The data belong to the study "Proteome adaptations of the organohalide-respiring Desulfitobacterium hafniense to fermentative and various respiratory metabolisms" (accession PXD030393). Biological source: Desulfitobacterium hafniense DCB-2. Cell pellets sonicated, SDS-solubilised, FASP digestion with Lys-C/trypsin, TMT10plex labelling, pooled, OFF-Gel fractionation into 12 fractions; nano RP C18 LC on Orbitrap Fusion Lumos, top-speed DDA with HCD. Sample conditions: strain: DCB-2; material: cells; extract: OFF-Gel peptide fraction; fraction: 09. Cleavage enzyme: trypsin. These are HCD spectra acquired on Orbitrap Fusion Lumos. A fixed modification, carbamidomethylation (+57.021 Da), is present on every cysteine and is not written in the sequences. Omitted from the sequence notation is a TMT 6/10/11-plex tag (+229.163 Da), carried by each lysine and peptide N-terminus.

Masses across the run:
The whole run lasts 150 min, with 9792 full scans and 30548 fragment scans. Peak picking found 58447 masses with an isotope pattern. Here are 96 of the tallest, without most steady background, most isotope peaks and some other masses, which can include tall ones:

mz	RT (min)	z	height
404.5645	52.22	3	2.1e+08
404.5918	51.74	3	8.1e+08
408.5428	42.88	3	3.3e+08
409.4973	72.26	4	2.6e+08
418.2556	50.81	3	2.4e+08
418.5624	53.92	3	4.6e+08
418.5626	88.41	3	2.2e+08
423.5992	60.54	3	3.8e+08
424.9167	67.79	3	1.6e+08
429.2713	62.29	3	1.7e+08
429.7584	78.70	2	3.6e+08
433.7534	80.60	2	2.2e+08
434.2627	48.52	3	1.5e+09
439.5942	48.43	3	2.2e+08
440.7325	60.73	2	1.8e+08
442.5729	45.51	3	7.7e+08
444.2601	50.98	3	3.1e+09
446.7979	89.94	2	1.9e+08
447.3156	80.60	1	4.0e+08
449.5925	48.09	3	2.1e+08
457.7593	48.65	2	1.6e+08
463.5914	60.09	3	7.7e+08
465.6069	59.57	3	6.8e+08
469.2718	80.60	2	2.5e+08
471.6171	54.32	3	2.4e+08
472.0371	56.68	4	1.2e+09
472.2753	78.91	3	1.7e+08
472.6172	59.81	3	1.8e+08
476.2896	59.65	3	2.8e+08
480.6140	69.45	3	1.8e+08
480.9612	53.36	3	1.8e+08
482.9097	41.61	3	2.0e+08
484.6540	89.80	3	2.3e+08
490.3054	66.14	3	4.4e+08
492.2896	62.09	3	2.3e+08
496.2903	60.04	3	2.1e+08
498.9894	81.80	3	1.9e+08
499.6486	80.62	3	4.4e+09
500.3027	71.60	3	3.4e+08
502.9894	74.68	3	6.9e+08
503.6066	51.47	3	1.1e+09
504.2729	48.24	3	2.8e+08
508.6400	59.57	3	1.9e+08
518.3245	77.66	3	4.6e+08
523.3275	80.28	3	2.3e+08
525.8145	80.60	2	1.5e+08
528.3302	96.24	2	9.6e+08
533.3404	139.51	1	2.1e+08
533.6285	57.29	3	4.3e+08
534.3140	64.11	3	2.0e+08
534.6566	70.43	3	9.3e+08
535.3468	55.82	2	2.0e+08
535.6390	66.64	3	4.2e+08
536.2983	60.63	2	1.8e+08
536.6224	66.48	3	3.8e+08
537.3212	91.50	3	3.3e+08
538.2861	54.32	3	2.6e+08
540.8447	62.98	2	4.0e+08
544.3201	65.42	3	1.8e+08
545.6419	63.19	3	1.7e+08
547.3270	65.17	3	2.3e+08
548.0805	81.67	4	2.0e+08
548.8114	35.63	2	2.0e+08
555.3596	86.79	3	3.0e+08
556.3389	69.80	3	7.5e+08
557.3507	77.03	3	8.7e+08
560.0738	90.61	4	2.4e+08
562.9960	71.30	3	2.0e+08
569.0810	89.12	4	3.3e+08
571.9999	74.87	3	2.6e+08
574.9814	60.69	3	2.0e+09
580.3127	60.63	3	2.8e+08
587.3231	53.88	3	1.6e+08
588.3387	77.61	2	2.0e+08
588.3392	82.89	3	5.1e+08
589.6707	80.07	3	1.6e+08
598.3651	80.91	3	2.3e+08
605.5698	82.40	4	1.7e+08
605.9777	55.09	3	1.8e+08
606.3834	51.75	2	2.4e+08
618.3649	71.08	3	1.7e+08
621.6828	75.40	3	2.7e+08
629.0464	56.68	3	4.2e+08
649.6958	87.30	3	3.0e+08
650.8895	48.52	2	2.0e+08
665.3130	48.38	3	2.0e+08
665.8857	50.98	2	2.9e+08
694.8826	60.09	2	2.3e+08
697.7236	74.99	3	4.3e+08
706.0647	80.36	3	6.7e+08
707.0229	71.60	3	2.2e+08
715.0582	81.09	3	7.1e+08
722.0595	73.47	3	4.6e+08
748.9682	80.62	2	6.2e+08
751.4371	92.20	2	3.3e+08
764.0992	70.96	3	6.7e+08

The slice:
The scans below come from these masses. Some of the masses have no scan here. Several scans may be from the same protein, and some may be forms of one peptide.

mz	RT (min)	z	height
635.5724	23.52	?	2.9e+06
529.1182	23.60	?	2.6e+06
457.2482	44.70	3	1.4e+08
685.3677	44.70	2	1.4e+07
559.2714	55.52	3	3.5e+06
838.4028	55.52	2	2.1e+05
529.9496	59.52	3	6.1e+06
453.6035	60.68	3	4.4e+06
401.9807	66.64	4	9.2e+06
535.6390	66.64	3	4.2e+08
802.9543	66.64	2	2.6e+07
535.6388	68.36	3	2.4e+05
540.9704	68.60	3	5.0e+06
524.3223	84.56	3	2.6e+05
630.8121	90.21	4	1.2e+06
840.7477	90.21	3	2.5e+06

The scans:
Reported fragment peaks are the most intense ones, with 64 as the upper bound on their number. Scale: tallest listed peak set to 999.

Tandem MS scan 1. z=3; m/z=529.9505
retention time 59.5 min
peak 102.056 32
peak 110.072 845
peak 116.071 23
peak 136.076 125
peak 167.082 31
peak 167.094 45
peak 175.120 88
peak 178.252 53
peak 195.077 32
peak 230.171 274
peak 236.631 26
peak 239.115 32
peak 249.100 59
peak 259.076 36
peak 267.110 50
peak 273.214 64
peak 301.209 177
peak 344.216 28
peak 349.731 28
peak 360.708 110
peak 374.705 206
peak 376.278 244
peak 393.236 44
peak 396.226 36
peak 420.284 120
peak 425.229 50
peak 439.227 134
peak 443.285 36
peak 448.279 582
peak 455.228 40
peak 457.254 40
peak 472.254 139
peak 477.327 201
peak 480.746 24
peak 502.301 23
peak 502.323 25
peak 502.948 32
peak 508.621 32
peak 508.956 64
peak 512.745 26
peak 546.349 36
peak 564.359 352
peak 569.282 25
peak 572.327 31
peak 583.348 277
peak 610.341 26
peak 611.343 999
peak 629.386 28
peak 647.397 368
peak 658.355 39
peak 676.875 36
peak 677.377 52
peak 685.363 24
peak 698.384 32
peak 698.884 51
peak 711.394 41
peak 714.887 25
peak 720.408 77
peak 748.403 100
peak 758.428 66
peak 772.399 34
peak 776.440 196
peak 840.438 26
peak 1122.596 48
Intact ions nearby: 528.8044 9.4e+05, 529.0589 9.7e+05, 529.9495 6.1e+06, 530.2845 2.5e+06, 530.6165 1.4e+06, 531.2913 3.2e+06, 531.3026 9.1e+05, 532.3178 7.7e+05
Ions assigned: 611.34: b3 | 110.07: imm. H | 448.28: b2 | 647.40: y4-CH4SO | 564.36: y3 | 583.35: a3 | 230.17: cleaved tag | 376.28: y1 | 374.71: b4(2+) | 477.33: y2 | 776.44: y5-CH4SO | 301.21: b1 | 439.23: b5(2+) | 136.08: imm. Y | 420.28: a2 | 748.40: b4 | 720.41: a4 | 273.21: a1 | 249.10: HE-H2O internal | 267.11: HE internal | 711.39: y4 | 546.35: y3-H2O | 239.12: HE-CO internal | 102.06: imm. E | 840.44: y5 | 512.75: b6(2+)
Match: AFYHEM[+15.9949]STK
Conf.: firm
From: Glycolate oxidase iron-sulfur subunit (Dhaf_4384, B8FVI7)

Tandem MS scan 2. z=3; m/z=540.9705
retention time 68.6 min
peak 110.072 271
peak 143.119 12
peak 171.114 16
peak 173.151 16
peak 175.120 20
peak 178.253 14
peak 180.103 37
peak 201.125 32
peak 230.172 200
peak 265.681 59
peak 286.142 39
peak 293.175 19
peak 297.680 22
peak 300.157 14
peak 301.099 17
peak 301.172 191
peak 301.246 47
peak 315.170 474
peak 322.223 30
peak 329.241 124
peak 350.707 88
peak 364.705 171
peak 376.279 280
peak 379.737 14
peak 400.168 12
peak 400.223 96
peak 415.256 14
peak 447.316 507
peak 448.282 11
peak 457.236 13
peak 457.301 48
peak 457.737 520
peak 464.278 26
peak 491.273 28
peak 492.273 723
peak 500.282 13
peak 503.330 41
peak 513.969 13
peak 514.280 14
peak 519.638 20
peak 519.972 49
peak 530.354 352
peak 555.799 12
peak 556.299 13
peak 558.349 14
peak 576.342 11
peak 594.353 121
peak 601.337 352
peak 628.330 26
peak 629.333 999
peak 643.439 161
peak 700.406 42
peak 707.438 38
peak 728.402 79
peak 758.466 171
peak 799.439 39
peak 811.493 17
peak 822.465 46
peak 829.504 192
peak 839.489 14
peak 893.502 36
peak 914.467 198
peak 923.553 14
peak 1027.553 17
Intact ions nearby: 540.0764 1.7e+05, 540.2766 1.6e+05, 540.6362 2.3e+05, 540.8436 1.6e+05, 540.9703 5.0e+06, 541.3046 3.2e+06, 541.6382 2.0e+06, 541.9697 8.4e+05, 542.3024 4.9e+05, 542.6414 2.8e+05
Ions assigned: 629.33: b3 | 492.27: b2 | 457.74: b6(2+) | 447.32: y2 | 315.17: b3(2+) | 530.35: y3-CH4SO | 601.34: a3 | 376.28: y1 | 110.07: imm. H | 230.17: cleaved tag | 914.47: b6 | 829.50: y6-CH4SO | 364.71: b4(2+) | 758.47: y5-CH4SO | 643.44: y4-CH4SO | 329.24: b1 | 594.35: y3 | 400.22: b5(2+) | 728.40: b4 | 265.68: y3-CH4SO(2+) | 301.25: a1 | 822.47: y5 | 700.41: a4 | 286.14: VAD internal | 799.44: b5 | 707.44: y4 | 893.50: y6 | 464.28: a2 | 297.68: y3(2+) | 519.64: precursor-CH4SO(3+) | 301.10: M[+31.9898]H internal | 1027.55: b7 | 171.11: VA internal | 514.28: b7(2+) | 300.16: ADL internal | 400.17: M[+31.9898]HV internal | 143.12: VA-CO internal | 576.34: y3-H2O
Match: VM[+31.9898]HVADLM[+15.9949]AK
Conf.: good
From: Glycolate oxidase iron-sulfur subunit (Dhaf_4384, B8FVI7)

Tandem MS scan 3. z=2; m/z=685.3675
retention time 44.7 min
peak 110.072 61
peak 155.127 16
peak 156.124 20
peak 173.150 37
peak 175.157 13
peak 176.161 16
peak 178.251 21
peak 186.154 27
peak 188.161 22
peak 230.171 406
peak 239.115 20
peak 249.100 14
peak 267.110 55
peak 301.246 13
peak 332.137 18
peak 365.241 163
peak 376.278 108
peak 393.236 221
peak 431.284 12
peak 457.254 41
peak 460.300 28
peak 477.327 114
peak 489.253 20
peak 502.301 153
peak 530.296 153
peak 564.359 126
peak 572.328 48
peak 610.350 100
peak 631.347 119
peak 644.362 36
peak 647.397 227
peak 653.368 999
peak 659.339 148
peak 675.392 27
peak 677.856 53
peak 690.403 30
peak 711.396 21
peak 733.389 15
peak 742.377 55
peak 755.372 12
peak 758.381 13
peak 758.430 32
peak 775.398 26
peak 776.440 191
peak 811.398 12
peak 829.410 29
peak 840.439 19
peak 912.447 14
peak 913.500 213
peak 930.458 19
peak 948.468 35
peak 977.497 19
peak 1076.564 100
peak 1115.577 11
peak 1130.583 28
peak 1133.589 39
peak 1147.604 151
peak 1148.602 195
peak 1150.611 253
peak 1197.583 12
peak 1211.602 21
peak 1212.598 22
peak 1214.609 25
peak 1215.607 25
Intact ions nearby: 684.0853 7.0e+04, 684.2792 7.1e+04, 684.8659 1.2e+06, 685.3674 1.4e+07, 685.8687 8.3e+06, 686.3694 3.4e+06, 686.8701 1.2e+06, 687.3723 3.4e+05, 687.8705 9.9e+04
Against scan 1, this peptide measures about 218.11 Da lighter. The peaks in common include scan 1's y1, y2, y3, y4 and y5. Moved by the same mass: that scan's b3 to 393.24 (b1 here), b4 to 530.30 (b2 here).
Ions assigned: 653.37: precursor-CH4SO(2+) | 230.17: cleaved tag | 647.40: y4-CH4SO | 393.24: b1 | 913.50: y6-CH4SO | 776.44: y5-CH4SO | 365.24: a1 | 502.30: a2 | 530.30: b2 | 659.34: b3 | 564.36: y3 | 631.35: a3 | 477.33: y2 | 376.28: y1 | 110.07: imm. H | 742.38: b4-CH4SO | 457.25: y6-CH4SO(2+) | 829.41: b5-CH4SO | 460.30: y2-NH3 | 711.40: y4 | 489.25: y6(2+) | 930.46: b6-CH4SO | 840.44: y5 | 977.50: y6
Match: YHEM[+15.9949]STK
Conf.: firm
From: Glycolate oxidase iron-sulfur subunit (Dhaf_4384, B8FVI7)

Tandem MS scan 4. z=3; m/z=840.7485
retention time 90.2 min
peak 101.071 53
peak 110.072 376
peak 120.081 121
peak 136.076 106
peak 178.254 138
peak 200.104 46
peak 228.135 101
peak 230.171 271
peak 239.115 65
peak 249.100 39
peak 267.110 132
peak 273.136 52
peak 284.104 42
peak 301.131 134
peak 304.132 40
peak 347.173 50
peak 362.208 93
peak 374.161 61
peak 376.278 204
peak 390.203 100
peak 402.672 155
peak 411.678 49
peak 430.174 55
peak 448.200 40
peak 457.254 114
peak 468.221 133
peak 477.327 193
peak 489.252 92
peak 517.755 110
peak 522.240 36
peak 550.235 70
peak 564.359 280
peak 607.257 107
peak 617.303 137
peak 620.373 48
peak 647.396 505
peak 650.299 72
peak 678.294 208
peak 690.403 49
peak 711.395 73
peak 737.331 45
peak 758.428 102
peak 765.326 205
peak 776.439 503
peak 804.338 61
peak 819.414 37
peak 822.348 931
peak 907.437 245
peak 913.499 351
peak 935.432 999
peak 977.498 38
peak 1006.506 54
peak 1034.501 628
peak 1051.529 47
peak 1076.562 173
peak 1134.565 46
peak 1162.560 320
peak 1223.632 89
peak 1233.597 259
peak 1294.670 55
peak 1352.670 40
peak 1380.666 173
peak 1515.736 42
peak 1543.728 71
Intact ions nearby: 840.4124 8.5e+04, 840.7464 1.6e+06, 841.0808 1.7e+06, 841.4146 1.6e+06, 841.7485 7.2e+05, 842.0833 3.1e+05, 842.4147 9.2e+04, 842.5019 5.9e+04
Compared with scan 1, this peptide measures about 932.39 Da heavier. The peaks in common include that scan's y1, y2, y3 and y4. Shifted by that mass: scan 1's b1 to 1233.60 (b10 here), b2 to 1380.67 (b11 here), b3 to 1543.73 (b12 here).
Ions assigned: 935.43: b7 | 822.35: b6 | 1034.50: b8 | 647.40: y4-CH4SO | 776.44: y5-CH4SO | 110.07: imm. H | 913.50: y6-CH4SO | 1162.56: b9 | 564.36: y3 | 230.17: cleaved tag | 1233.60: b10 | 907.44: a7 | 678.29: b4 | 765.33: b5 | 376.28: y1 | 477.33: y2 | 1380.67: b11 | 1076.56: y7-CH4SO | 301.13: YH internal | 267.11: HE internal | 120.08: imm. F | 457.25: y6-CH4SO(2+) | 607.26: b3 | 136.08: imm. Y | 228.14: VQ internal | 390.20: b1 | 362.21: a1 | 489.25: y6(2+) | 1223.63: y8-CH4SO | 711.40: y4 | 650.30: a4 | 1543.73: b12 | 550.24: b2 | 239.12: HE-CO internal | 804.34: b6-H2O | 430.17: YHE internal | 1294.67: y9-CH4SO | 1006.51: a8 | 101.07: imm. Q | 273.14: YH-CO internal | 347.17: QAF internal | 200.10: QA internal | 1134.57: a9 | 737.33: a5 | 1515.74: a12 | 1352.67: a11 | 448.20: FYH internal | 249.10: HE-H2O internal | 977.50: y6 | 819.41: precursor-CH4SO(3+) | 522.24: a2
Match: CCGASGLVQAFYHEM[+15.9949]STK
Conf.: firm
From: Glycolate oxidase iron-sulfur subunit (Dhaf_4384, B8FVI7)

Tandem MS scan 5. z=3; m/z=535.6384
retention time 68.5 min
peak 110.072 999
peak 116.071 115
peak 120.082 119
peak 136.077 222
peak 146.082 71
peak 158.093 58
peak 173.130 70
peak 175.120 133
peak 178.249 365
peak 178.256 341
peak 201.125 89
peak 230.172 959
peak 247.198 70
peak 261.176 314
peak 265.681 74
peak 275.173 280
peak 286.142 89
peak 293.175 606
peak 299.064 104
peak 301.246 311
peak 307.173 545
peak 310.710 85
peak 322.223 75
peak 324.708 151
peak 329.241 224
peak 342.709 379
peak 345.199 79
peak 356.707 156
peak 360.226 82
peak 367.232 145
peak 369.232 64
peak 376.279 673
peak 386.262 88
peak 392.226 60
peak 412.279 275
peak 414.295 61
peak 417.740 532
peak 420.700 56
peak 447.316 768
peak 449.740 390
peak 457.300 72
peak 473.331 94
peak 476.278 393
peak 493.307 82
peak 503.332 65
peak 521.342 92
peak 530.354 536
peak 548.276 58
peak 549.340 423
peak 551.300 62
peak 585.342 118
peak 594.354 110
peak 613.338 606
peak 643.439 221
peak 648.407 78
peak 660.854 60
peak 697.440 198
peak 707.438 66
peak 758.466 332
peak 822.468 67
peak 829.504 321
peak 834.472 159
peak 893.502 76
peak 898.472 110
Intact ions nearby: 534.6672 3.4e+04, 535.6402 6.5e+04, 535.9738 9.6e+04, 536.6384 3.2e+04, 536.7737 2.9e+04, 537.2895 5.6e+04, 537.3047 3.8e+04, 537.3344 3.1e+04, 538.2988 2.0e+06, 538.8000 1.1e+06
Against scan 2, the neutral mass is about 16.00 Da lighter. Recurring here: scan 2's b1, y1, y2, y3, y4, y5 and y6. Moved by the same mass, divided by the ion's charge: scan 2's b2 to 476.28, b3 to 613.34, b3(2+) to 307.17, b4(2+) to 356.71, b5(2+) to 392.23.
Ions assigned: 110.07: imm. H | 230.17: cleaved tag | 447.32: y2 | 376.28: y1 | 613.34: b3 | 307.17: b3(2+) | 530.35: y3-CH4SO | 549.34: b3-CH4SO | 476.28: b2 | 449.74: b6(2+) | 758.47: y5-CH4SO | 829.50: y6-CH4SO | 301.25: a1 | 412.28: b2-CH4SO | 329.24: b1 | 643.44: y4-CH4SO | 834.47: b6-CH4SO | 356.71: b4(2+) | 585.34: a3 | 898.47: b6 | 594.35: y3 | 286.14: VAD internal | 648.41: b4-CH4SO | 893.50: y6 | 822.47: y5 | 707.44: y4 | 392.23: b5(2+)
Match: VM[+15.9949]HVADLM[+15.9949]AK
Conf.: firm
From: Glycolate oxidase iron-sulfur subunit (Dhaf_4384, B8FVI7)

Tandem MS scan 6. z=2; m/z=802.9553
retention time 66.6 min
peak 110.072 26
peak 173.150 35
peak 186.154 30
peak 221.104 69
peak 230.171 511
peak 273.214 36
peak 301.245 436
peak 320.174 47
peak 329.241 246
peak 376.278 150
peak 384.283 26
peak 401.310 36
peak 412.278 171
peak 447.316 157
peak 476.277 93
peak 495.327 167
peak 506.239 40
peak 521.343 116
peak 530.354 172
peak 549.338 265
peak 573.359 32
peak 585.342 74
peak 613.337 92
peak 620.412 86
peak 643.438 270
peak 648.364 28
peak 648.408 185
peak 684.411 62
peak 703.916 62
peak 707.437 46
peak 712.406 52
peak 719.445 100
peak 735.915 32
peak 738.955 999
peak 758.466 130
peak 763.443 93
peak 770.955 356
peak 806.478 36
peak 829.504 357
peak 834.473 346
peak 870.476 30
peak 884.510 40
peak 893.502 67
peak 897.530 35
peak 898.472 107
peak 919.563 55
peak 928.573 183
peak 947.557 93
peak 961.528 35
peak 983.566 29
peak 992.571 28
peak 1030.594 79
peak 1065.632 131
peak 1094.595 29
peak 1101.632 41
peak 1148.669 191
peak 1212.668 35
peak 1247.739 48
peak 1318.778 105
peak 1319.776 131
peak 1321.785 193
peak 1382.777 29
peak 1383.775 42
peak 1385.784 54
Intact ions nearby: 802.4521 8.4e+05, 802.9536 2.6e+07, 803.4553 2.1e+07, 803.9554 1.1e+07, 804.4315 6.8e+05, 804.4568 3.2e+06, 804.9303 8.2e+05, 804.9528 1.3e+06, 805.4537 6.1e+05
Same neutral mass as scan 5, in a different charge state, but 2 min earlier. Recurring here: scan 5's b1, b2, b3, b6, y1, y2, y4 and y6.
Ions assigned: 230.17: cleaved tag | 301.25: a1 | 829.50: y6-CH4SO | 770.96: precursor-CH4SO(2+) | 834.47: b6-CH4SO | 643.44: y4-CH4SO | 549.34: b3-CH4SO | 329.24: b1 | 648.41: b4-CH4SO | 928.57: y7-CH4SO | 530.35: y3-CH4SO | 412.28: b2-CH4SO | 447.32: y2 | 376.28: y1 | 1065.63: y8-CH4SO | 758.47: y5-CH4SO | 898.47: b6 | 719.45: b5-CH4SO | 947.56: b7-CH4SO | 476.28: b2 | 613.34: b3 | 585.34: a3 | 893.50: y6 | 684.41: a4 | 712.41: b4 | 707.44: y4 | 1212.67: y9-CH4SO | 870.48: a6 | 1094.60: b8-CH4SO | 992.57: y7 | 110.07: imm. H
Match: VM[+15.9949]HVADLM[+15.9949]AK
Conf.: firm
From: Glycolate oxidase iron-sulfur subunit (Dhaf_4384, B8FVI7)

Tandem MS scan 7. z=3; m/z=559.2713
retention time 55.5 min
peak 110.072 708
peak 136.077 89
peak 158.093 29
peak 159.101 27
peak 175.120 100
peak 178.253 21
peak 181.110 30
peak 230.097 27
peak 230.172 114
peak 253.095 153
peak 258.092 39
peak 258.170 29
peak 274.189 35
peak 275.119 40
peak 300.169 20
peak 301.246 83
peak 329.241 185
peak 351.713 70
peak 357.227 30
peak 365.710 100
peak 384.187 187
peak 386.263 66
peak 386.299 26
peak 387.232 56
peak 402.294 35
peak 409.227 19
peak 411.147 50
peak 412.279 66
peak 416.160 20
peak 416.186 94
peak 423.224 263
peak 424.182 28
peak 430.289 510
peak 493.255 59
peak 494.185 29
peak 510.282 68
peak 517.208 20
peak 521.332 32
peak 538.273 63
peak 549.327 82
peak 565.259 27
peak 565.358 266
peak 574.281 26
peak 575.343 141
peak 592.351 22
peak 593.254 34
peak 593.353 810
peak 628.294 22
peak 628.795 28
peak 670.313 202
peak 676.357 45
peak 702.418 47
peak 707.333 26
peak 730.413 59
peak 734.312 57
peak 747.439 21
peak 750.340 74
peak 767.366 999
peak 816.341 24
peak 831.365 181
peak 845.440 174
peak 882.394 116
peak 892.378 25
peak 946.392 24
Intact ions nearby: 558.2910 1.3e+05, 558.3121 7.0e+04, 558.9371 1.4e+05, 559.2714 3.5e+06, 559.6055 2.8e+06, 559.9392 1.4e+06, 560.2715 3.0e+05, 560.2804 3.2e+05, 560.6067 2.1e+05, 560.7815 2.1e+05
Ions assigned: 767.37: y6-CH4SO | 593.35: b3 | 110.07: imm. H | 430.29: b2 | 565.36: a3 | 423.22: b5(2+) | 670.31: y5-CH4SO | 384.19: y6-CH4SO(2+) | 329.24: b1 | 831.37: y6 | 845.44: b5 | 253.10: HD internal | 575.34: b3-H2O | 882.39: y7-CH4SO | 230.17: cleaved tag | 365.71: b4(2+) | 175.12: y1 | 416.19: y6(2+) | 136.08: imm. Y | 301.25: a1 | 510.28: y4-CH4SO | 412.28: b2-H2O | 730.41: b4 | 734.31: y5 | 411.15: PCH[+15.9949] internal | 702.42: a4 | 258.09: PC internal | 274.19: y2 | 402.29: a2 | 357.23: y3-CH4SO | 158.09: y1-NH3 | 628.80: b8(2+) iso1 | 230.10: PC-CO internal | 574.28: y4 | 946.39: y7 | 628.29: b8(2+) | 416.16: YHD internal | 517.21: TYHD internal
Match: VTYHDPCH[+15.9949]M[+15.9949]VR
Conf.: good
From: Glycolate oxidase iron-sulfur subunit (Dhaf_4384, B8FVI7)

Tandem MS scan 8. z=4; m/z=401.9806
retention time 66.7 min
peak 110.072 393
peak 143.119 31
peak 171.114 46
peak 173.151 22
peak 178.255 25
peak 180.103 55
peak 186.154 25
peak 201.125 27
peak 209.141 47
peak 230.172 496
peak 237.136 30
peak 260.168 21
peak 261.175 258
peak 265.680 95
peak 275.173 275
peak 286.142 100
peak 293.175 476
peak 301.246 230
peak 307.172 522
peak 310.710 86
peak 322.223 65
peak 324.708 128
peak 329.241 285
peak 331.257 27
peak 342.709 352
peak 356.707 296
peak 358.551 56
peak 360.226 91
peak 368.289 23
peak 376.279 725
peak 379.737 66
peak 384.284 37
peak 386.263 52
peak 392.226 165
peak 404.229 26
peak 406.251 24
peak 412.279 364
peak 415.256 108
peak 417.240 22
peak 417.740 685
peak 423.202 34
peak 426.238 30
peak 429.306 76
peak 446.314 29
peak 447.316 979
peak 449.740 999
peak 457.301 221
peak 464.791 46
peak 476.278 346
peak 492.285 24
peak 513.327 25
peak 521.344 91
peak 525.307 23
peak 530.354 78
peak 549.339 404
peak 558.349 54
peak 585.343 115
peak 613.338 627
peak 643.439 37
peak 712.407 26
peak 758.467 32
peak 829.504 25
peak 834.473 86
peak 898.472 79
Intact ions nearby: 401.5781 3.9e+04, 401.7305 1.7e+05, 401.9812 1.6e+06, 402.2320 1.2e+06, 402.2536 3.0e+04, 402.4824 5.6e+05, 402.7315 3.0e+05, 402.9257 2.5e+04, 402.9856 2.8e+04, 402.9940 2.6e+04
The same neutral mass as scan 5, in a different charge state, but 2 min earlier. The peaks in common include that scan's b3, b3(2+), b4(2+), b5(2+), b6, b6(2+), y1 and y2.
Ions assigned: 449.74: b6(2+) | 447.32: y2 | 376.28: y1 | 613.34: b3 | 307.17: b3(2+) | 230.17: cleaved tag | 549.34: b3-CH4SO | 110.07: imm. H | 412.28: b2-CH4SO | 476.28: b2 | 356.71: b4(2+) | 329.24: b1 | 301.25: a1 | 392.23: b5(2+) | 585.34: a3 | 286.14: VAD internal | 834.47: b6-CH4SO | 898.47: b6 | 530.35: y3-CH4SO | 429.31: y2-H2O | 209.14: HV-CO internal | 171.11: VA internal | 643.44: y4-CH4SO | 423.20: HVAD internal | 758.47: y5-CH4SO | 143.12: VA-CO internal | 237.14: HV internal | 712.41: b4 | 829.50: y6-CH4SO
Match: VM[+15.9949]HVADLM[+15.9949]AK
Conf.: firm
From: Glycolate oxidase iron-sulfur subunit (Dhaf_4384, B8FVI7)

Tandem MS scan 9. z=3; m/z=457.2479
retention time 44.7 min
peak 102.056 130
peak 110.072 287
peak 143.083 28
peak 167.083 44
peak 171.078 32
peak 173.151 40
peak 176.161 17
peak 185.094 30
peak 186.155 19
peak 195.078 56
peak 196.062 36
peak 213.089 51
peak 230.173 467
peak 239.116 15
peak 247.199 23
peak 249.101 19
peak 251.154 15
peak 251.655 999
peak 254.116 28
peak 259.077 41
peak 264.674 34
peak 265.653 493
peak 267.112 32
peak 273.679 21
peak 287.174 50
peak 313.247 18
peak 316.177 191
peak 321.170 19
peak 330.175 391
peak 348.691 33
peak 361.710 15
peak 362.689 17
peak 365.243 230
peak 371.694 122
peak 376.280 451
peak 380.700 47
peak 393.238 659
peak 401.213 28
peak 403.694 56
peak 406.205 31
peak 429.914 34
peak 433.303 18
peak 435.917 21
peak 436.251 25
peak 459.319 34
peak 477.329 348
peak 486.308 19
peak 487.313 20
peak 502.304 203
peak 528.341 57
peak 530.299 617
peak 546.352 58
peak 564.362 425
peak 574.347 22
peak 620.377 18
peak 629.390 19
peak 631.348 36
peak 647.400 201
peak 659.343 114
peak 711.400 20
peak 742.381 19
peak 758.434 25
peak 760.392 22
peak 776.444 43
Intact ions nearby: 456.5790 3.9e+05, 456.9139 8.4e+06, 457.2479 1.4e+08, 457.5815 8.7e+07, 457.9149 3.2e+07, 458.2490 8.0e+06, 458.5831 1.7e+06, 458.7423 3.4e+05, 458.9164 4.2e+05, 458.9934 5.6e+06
The same neutral mass as scan 3, in a different charge state and at about the same time. The peaks in common include that scan's b1, b2, b3, y1, y2, y3 and y4.
Ions assigned: 393.24: b1 | 530.30: b2 | 265.65: b2(2+) | 230.17: cleaved tag | 376.28: y1 | 564.36: y3 | 330.18: b3(2+) | 477.33: y2 | 110.07: imm. H | 365.24: a1 | 502.30: a2 | 647.40: y4-CH4SO | 102.06: imm. E | 659.34: b3 | 546.35: y3-H2O | 403.69: b4(2+) | 776.44: y5-CH4SO | 631.35: a3 | 459.32: y2-H2O | 267.11: HE internal | 436.25: precursor-CH4SO(3+) iso1 | 273.68: y3-H2O(2+) | 435.92: precursor-CH4SO(3+) | 711.40: y4 | 321.17: b3-H2O(2+) | 742.38: b4-CH4SO | 249.10: HE-H2O internal | 239.12: HE-CO internal
Match: YHEM[+15.9949]STK
Conf.: firm
From: Glycolate oxidase iron-sulfur subunit (Dhaf_4384, B8FVI7)

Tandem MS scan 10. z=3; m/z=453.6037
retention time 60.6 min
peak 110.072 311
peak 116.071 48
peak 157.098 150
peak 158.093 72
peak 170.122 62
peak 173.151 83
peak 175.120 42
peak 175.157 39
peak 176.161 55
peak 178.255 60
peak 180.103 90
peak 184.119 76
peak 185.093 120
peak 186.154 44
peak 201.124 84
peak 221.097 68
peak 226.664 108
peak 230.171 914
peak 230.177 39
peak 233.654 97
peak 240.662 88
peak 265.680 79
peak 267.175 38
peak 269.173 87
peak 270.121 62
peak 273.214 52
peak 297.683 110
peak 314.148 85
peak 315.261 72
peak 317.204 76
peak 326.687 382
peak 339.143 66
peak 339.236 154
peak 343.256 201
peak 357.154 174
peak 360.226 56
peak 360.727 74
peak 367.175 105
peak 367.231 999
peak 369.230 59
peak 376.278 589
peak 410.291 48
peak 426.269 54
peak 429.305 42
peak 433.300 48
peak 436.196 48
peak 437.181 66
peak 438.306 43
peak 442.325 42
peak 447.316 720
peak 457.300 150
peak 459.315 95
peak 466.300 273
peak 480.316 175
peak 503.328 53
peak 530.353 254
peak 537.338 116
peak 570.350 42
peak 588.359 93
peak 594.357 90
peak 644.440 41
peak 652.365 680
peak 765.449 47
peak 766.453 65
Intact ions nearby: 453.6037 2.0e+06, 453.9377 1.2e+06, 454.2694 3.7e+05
Relative to scan 8, the neutral mass is about 246.10 Da lighter. Shared peaks include scan 8's y1 and y2. Moved by the same mass, divided by the ion's charge: that scan's b3 to 367.23 (b1 here), b3(2+) to 184.12 (b1(2+) here), b4 to 466.30 (b2 here), b4(2+) to 233.65 (b2(2+) here), b5(2+) to 269.17 (b3(2+) here).
Ions assigned: 367.23: b1 | 230.17: cleaved tag | 447.32: y2 | 652.37: b4 | 376.28: y1 | 326.69: b4(2+) | 110.07: imm. H | 466.30: b2 | 530.35: y3-CH4SO | 339.24: a1 | 537.34: b3 | 297.68: y3(2+) | 233.65: b2(2+) | 594.36: y3 | 269.17: b3(2+) | 265.68: y3-CH4SO(2+) | 184.12: b1(2+) | 765.45: b5 | 438.31: a2 | 429.31: y2-H2O
Match: HVADLM[+15.9949]AK
Conf.: firm
From: Glycolate oxidase iron-sulfur subunit (Dhaf_4384, B8FVI7)

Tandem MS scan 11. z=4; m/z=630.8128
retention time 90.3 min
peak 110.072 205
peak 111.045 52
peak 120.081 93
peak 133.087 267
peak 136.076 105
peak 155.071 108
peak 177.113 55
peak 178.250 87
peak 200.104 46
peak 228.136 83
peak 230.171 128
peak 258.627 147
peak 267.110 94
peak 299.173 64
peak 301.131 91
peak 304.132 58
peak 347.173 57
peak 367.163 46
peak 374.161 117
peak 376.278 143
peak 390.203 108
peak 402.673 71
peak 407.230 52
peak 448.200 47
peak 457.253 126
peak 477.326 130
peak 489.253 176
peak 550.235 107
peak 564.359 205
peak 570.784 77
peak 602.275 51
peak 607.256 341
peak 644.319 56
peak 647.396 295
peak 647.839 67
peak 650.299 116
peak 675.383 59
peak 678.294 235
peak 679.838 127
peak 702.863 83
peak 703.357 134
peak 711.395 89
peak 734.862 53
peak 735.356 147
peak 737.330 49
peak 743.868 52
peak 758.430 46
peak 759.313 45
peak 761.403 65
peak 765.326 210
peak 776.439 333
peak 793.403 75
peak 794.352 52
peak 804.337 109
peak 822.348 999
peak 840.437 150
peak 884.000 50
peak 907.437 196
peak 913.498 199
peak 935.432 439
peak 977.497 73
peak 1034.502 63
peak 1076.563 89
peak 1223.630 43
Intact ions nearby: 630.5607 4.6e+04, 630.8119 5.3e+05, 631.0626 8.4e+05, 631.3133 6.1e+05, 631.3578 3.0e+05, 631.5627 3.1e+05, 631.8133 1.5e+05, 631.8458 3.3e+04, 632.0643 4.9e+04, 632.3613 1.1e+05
Same neutral mass as scan 4, at another charge and at about the same time. The peaks in common include that scan's b7, b8, y1, y2, y3, y4, y6 and y6(2+).
Ions assigned: 822.35: b6 | 935.43: b7 | 607.26: b3 | 776.44: y5-CH4SO | 647.40: y4-CH4SO | 678.29: b4 | 765.33: b5 | 110.07: imm. H | 564.36: y3 | 913.50: y6-CH4SO | 907.44: a7 | 489.25: y6(2+) | 840.44: y5 | 735.36: y10-NH3(2+) | 376.28: y1 | 477.33: y2 | 230.17: cleaved tag | 679.84: y9(2+) | 457.25: y6-CH4SO(2+) | 650.30: a4 | 804.34: b6-H2O | 390.20: b1 | 550.24: b2 | 136.08: imm. Y | 267.11: HE internal | 120.08: imm. F | 301.13: YH internal | 711.40: y4 | 1076.56: y7-CH4SO | 228.14: VQ internal | 570.78: y7(2+) | 793.40: y11(2+) | 977.50: y6 | 647.84: y9-CH4SO(2+) | 761.40: y11-CH4SO(2+) | 299.17: VQA internal | 1034.50: b8 | 347.17: QAF internal | 644.32: y8(2+) | 734.86: y10-H2O(2+) | 794.35: a6 | 743.87: y10(2+) | 737.33: a5 | 448.20: FYH internal | 200.10: QA internal | 1223.63: y8-CH4SO
Match: CCGASGLVQAFYHEM[+15.9949]STK
Conf.: firm
From: Glycolate oxidase iron-sulfur subunit (Dhaf_4384, B8FVI7)

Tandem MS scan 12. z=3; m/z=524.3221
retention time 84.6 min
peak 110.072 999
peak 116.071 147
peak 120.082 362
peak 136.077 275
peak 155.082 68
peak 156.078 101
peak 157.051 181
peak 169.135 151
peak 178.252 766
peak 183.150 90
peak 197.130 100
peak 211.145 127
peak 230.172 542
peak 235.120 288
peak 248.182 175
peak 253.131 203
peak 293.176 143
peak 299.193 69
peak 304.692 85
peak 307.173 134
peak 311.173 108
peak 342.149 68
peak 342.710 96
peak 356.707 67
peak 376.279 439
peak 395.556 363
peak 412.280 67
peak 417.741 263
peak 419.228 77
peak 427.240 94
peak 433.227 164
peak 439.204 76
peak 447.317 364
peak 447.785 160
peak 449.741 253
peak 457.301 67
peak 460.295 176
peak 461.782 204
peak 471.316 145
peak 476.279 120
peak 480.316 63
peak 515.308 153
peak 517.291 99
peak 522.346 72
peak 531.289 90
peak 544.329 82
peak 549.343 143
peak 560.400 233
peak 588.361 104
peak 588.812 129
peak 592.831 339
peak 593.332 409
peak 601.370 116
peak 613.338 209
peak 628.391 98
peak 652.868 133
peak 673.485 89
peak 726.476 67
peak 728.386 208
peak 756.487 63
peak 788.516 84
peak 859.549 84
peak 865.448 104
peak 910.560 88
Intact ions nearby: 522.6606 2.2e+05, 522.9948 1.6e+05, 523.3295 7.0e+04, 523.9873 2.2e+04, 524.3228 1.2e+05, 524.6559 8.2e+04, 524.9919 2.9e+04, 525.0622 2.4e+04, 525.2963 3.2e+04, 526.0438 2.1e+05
Ions assigned: 110.07: imm. H | 230.17: cleaved tag | 376.28: y1 | 447.32: y2 | 449.74: b6(2+) | 560.40: y3 | 613.34: b3 | 549.34: b3-CH4SO | 307.17: b3(2+) | 476.28: b2 | 673.49: y4 | 859.55: y6 | 788.52: y5 | 412.28: b2-CH4SO | 356.71: b4(2+)
Match: VM[+15.9949]HVADLLAK
Conf.: firm
From: a variant or close relative of Glycolate oxidase iron-sulfur subunit (Dhaf_4384, B8FVI7)

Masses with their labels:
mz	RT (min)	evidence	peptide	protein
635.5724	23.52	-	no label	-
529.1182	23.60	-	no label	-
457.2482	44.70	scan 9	YHEM[+15.9949]STK	Glycolate oxidase iron-sulfur subunit (B8FVI7)
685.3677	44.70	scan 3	YHEM[+15.9949]STK	Glycolate oxidase iron-sulfur subunit (B8FVI7)
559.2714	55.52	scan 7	VTYHDPCH[+15.9949]M[+15.9949]VR	Glycolate oxidase iron-sulfur subunit (B8FVI7)
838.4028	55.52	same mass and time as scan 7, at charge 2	VTYHDPCH[+15.9949]M[+15.9949]VR	Glycolate oxidase iron-sulfur subunit (B8FVI7)
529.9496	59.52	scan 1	AFYHEM[+15.9949]STK	Glycolate oxidase iron-sulfur subunit (B8FVI7)
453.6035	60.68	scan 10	HVADLM[+15.9949]AK	Glycolate oxidase iron-sulfur subunit (B8FVI7)
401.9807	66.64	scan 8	VM[+15.9949]HVADLM[+15.9949]AK	Glycolate oxidase iron-sulfur subunit (B8FVI7)
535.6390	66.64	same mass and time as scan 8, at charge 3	VM[+15.9949]HVADLM[+15.9949]AK	Glycolate oxidase iron-sulfur subunit (B8FVI7)
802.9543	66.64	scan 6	VM[+15.9949]HVADLM[+15.9949]AK	Glycolate oxidase iron-sulfur subunit (B8FVI7)
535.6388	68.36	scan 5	VM[+15.9949]HVADLM[+15.9949]AK	Glycolate oxidase iron-sulfur subunit (B8FVI7)
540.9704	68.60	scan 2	VM[+31.9898]HVADLM[+15.9949]AK	Glycolate oxidase iron-sulfur subunit (B8FVI7)
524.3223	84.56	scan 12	VM[+15.9949]HVADLLAK	a variant or close relative of Glycolate oxidase iron-sulfur subunit (B8FVI7)
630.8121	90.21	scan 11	CCGASGLVQAFYHEM[+15.9949]STK	Glycolate oxidase iron-sulfur subunit (B8FVI7)
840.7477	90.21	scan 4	CCGASGLVQAFYHEM[+15.9949]STK	Glycolate oxidase iron-sulfur subunit (B8FVI7)

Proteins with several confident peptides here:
- Scans 1, 2, 3, 4, 5, 6, 7, 8, 9, 10, 11 and 12: 7 peptides of Glycolate oxidase iron-sulfur subunit (Dhaf_4384, B8FVI7) or of its close relatives.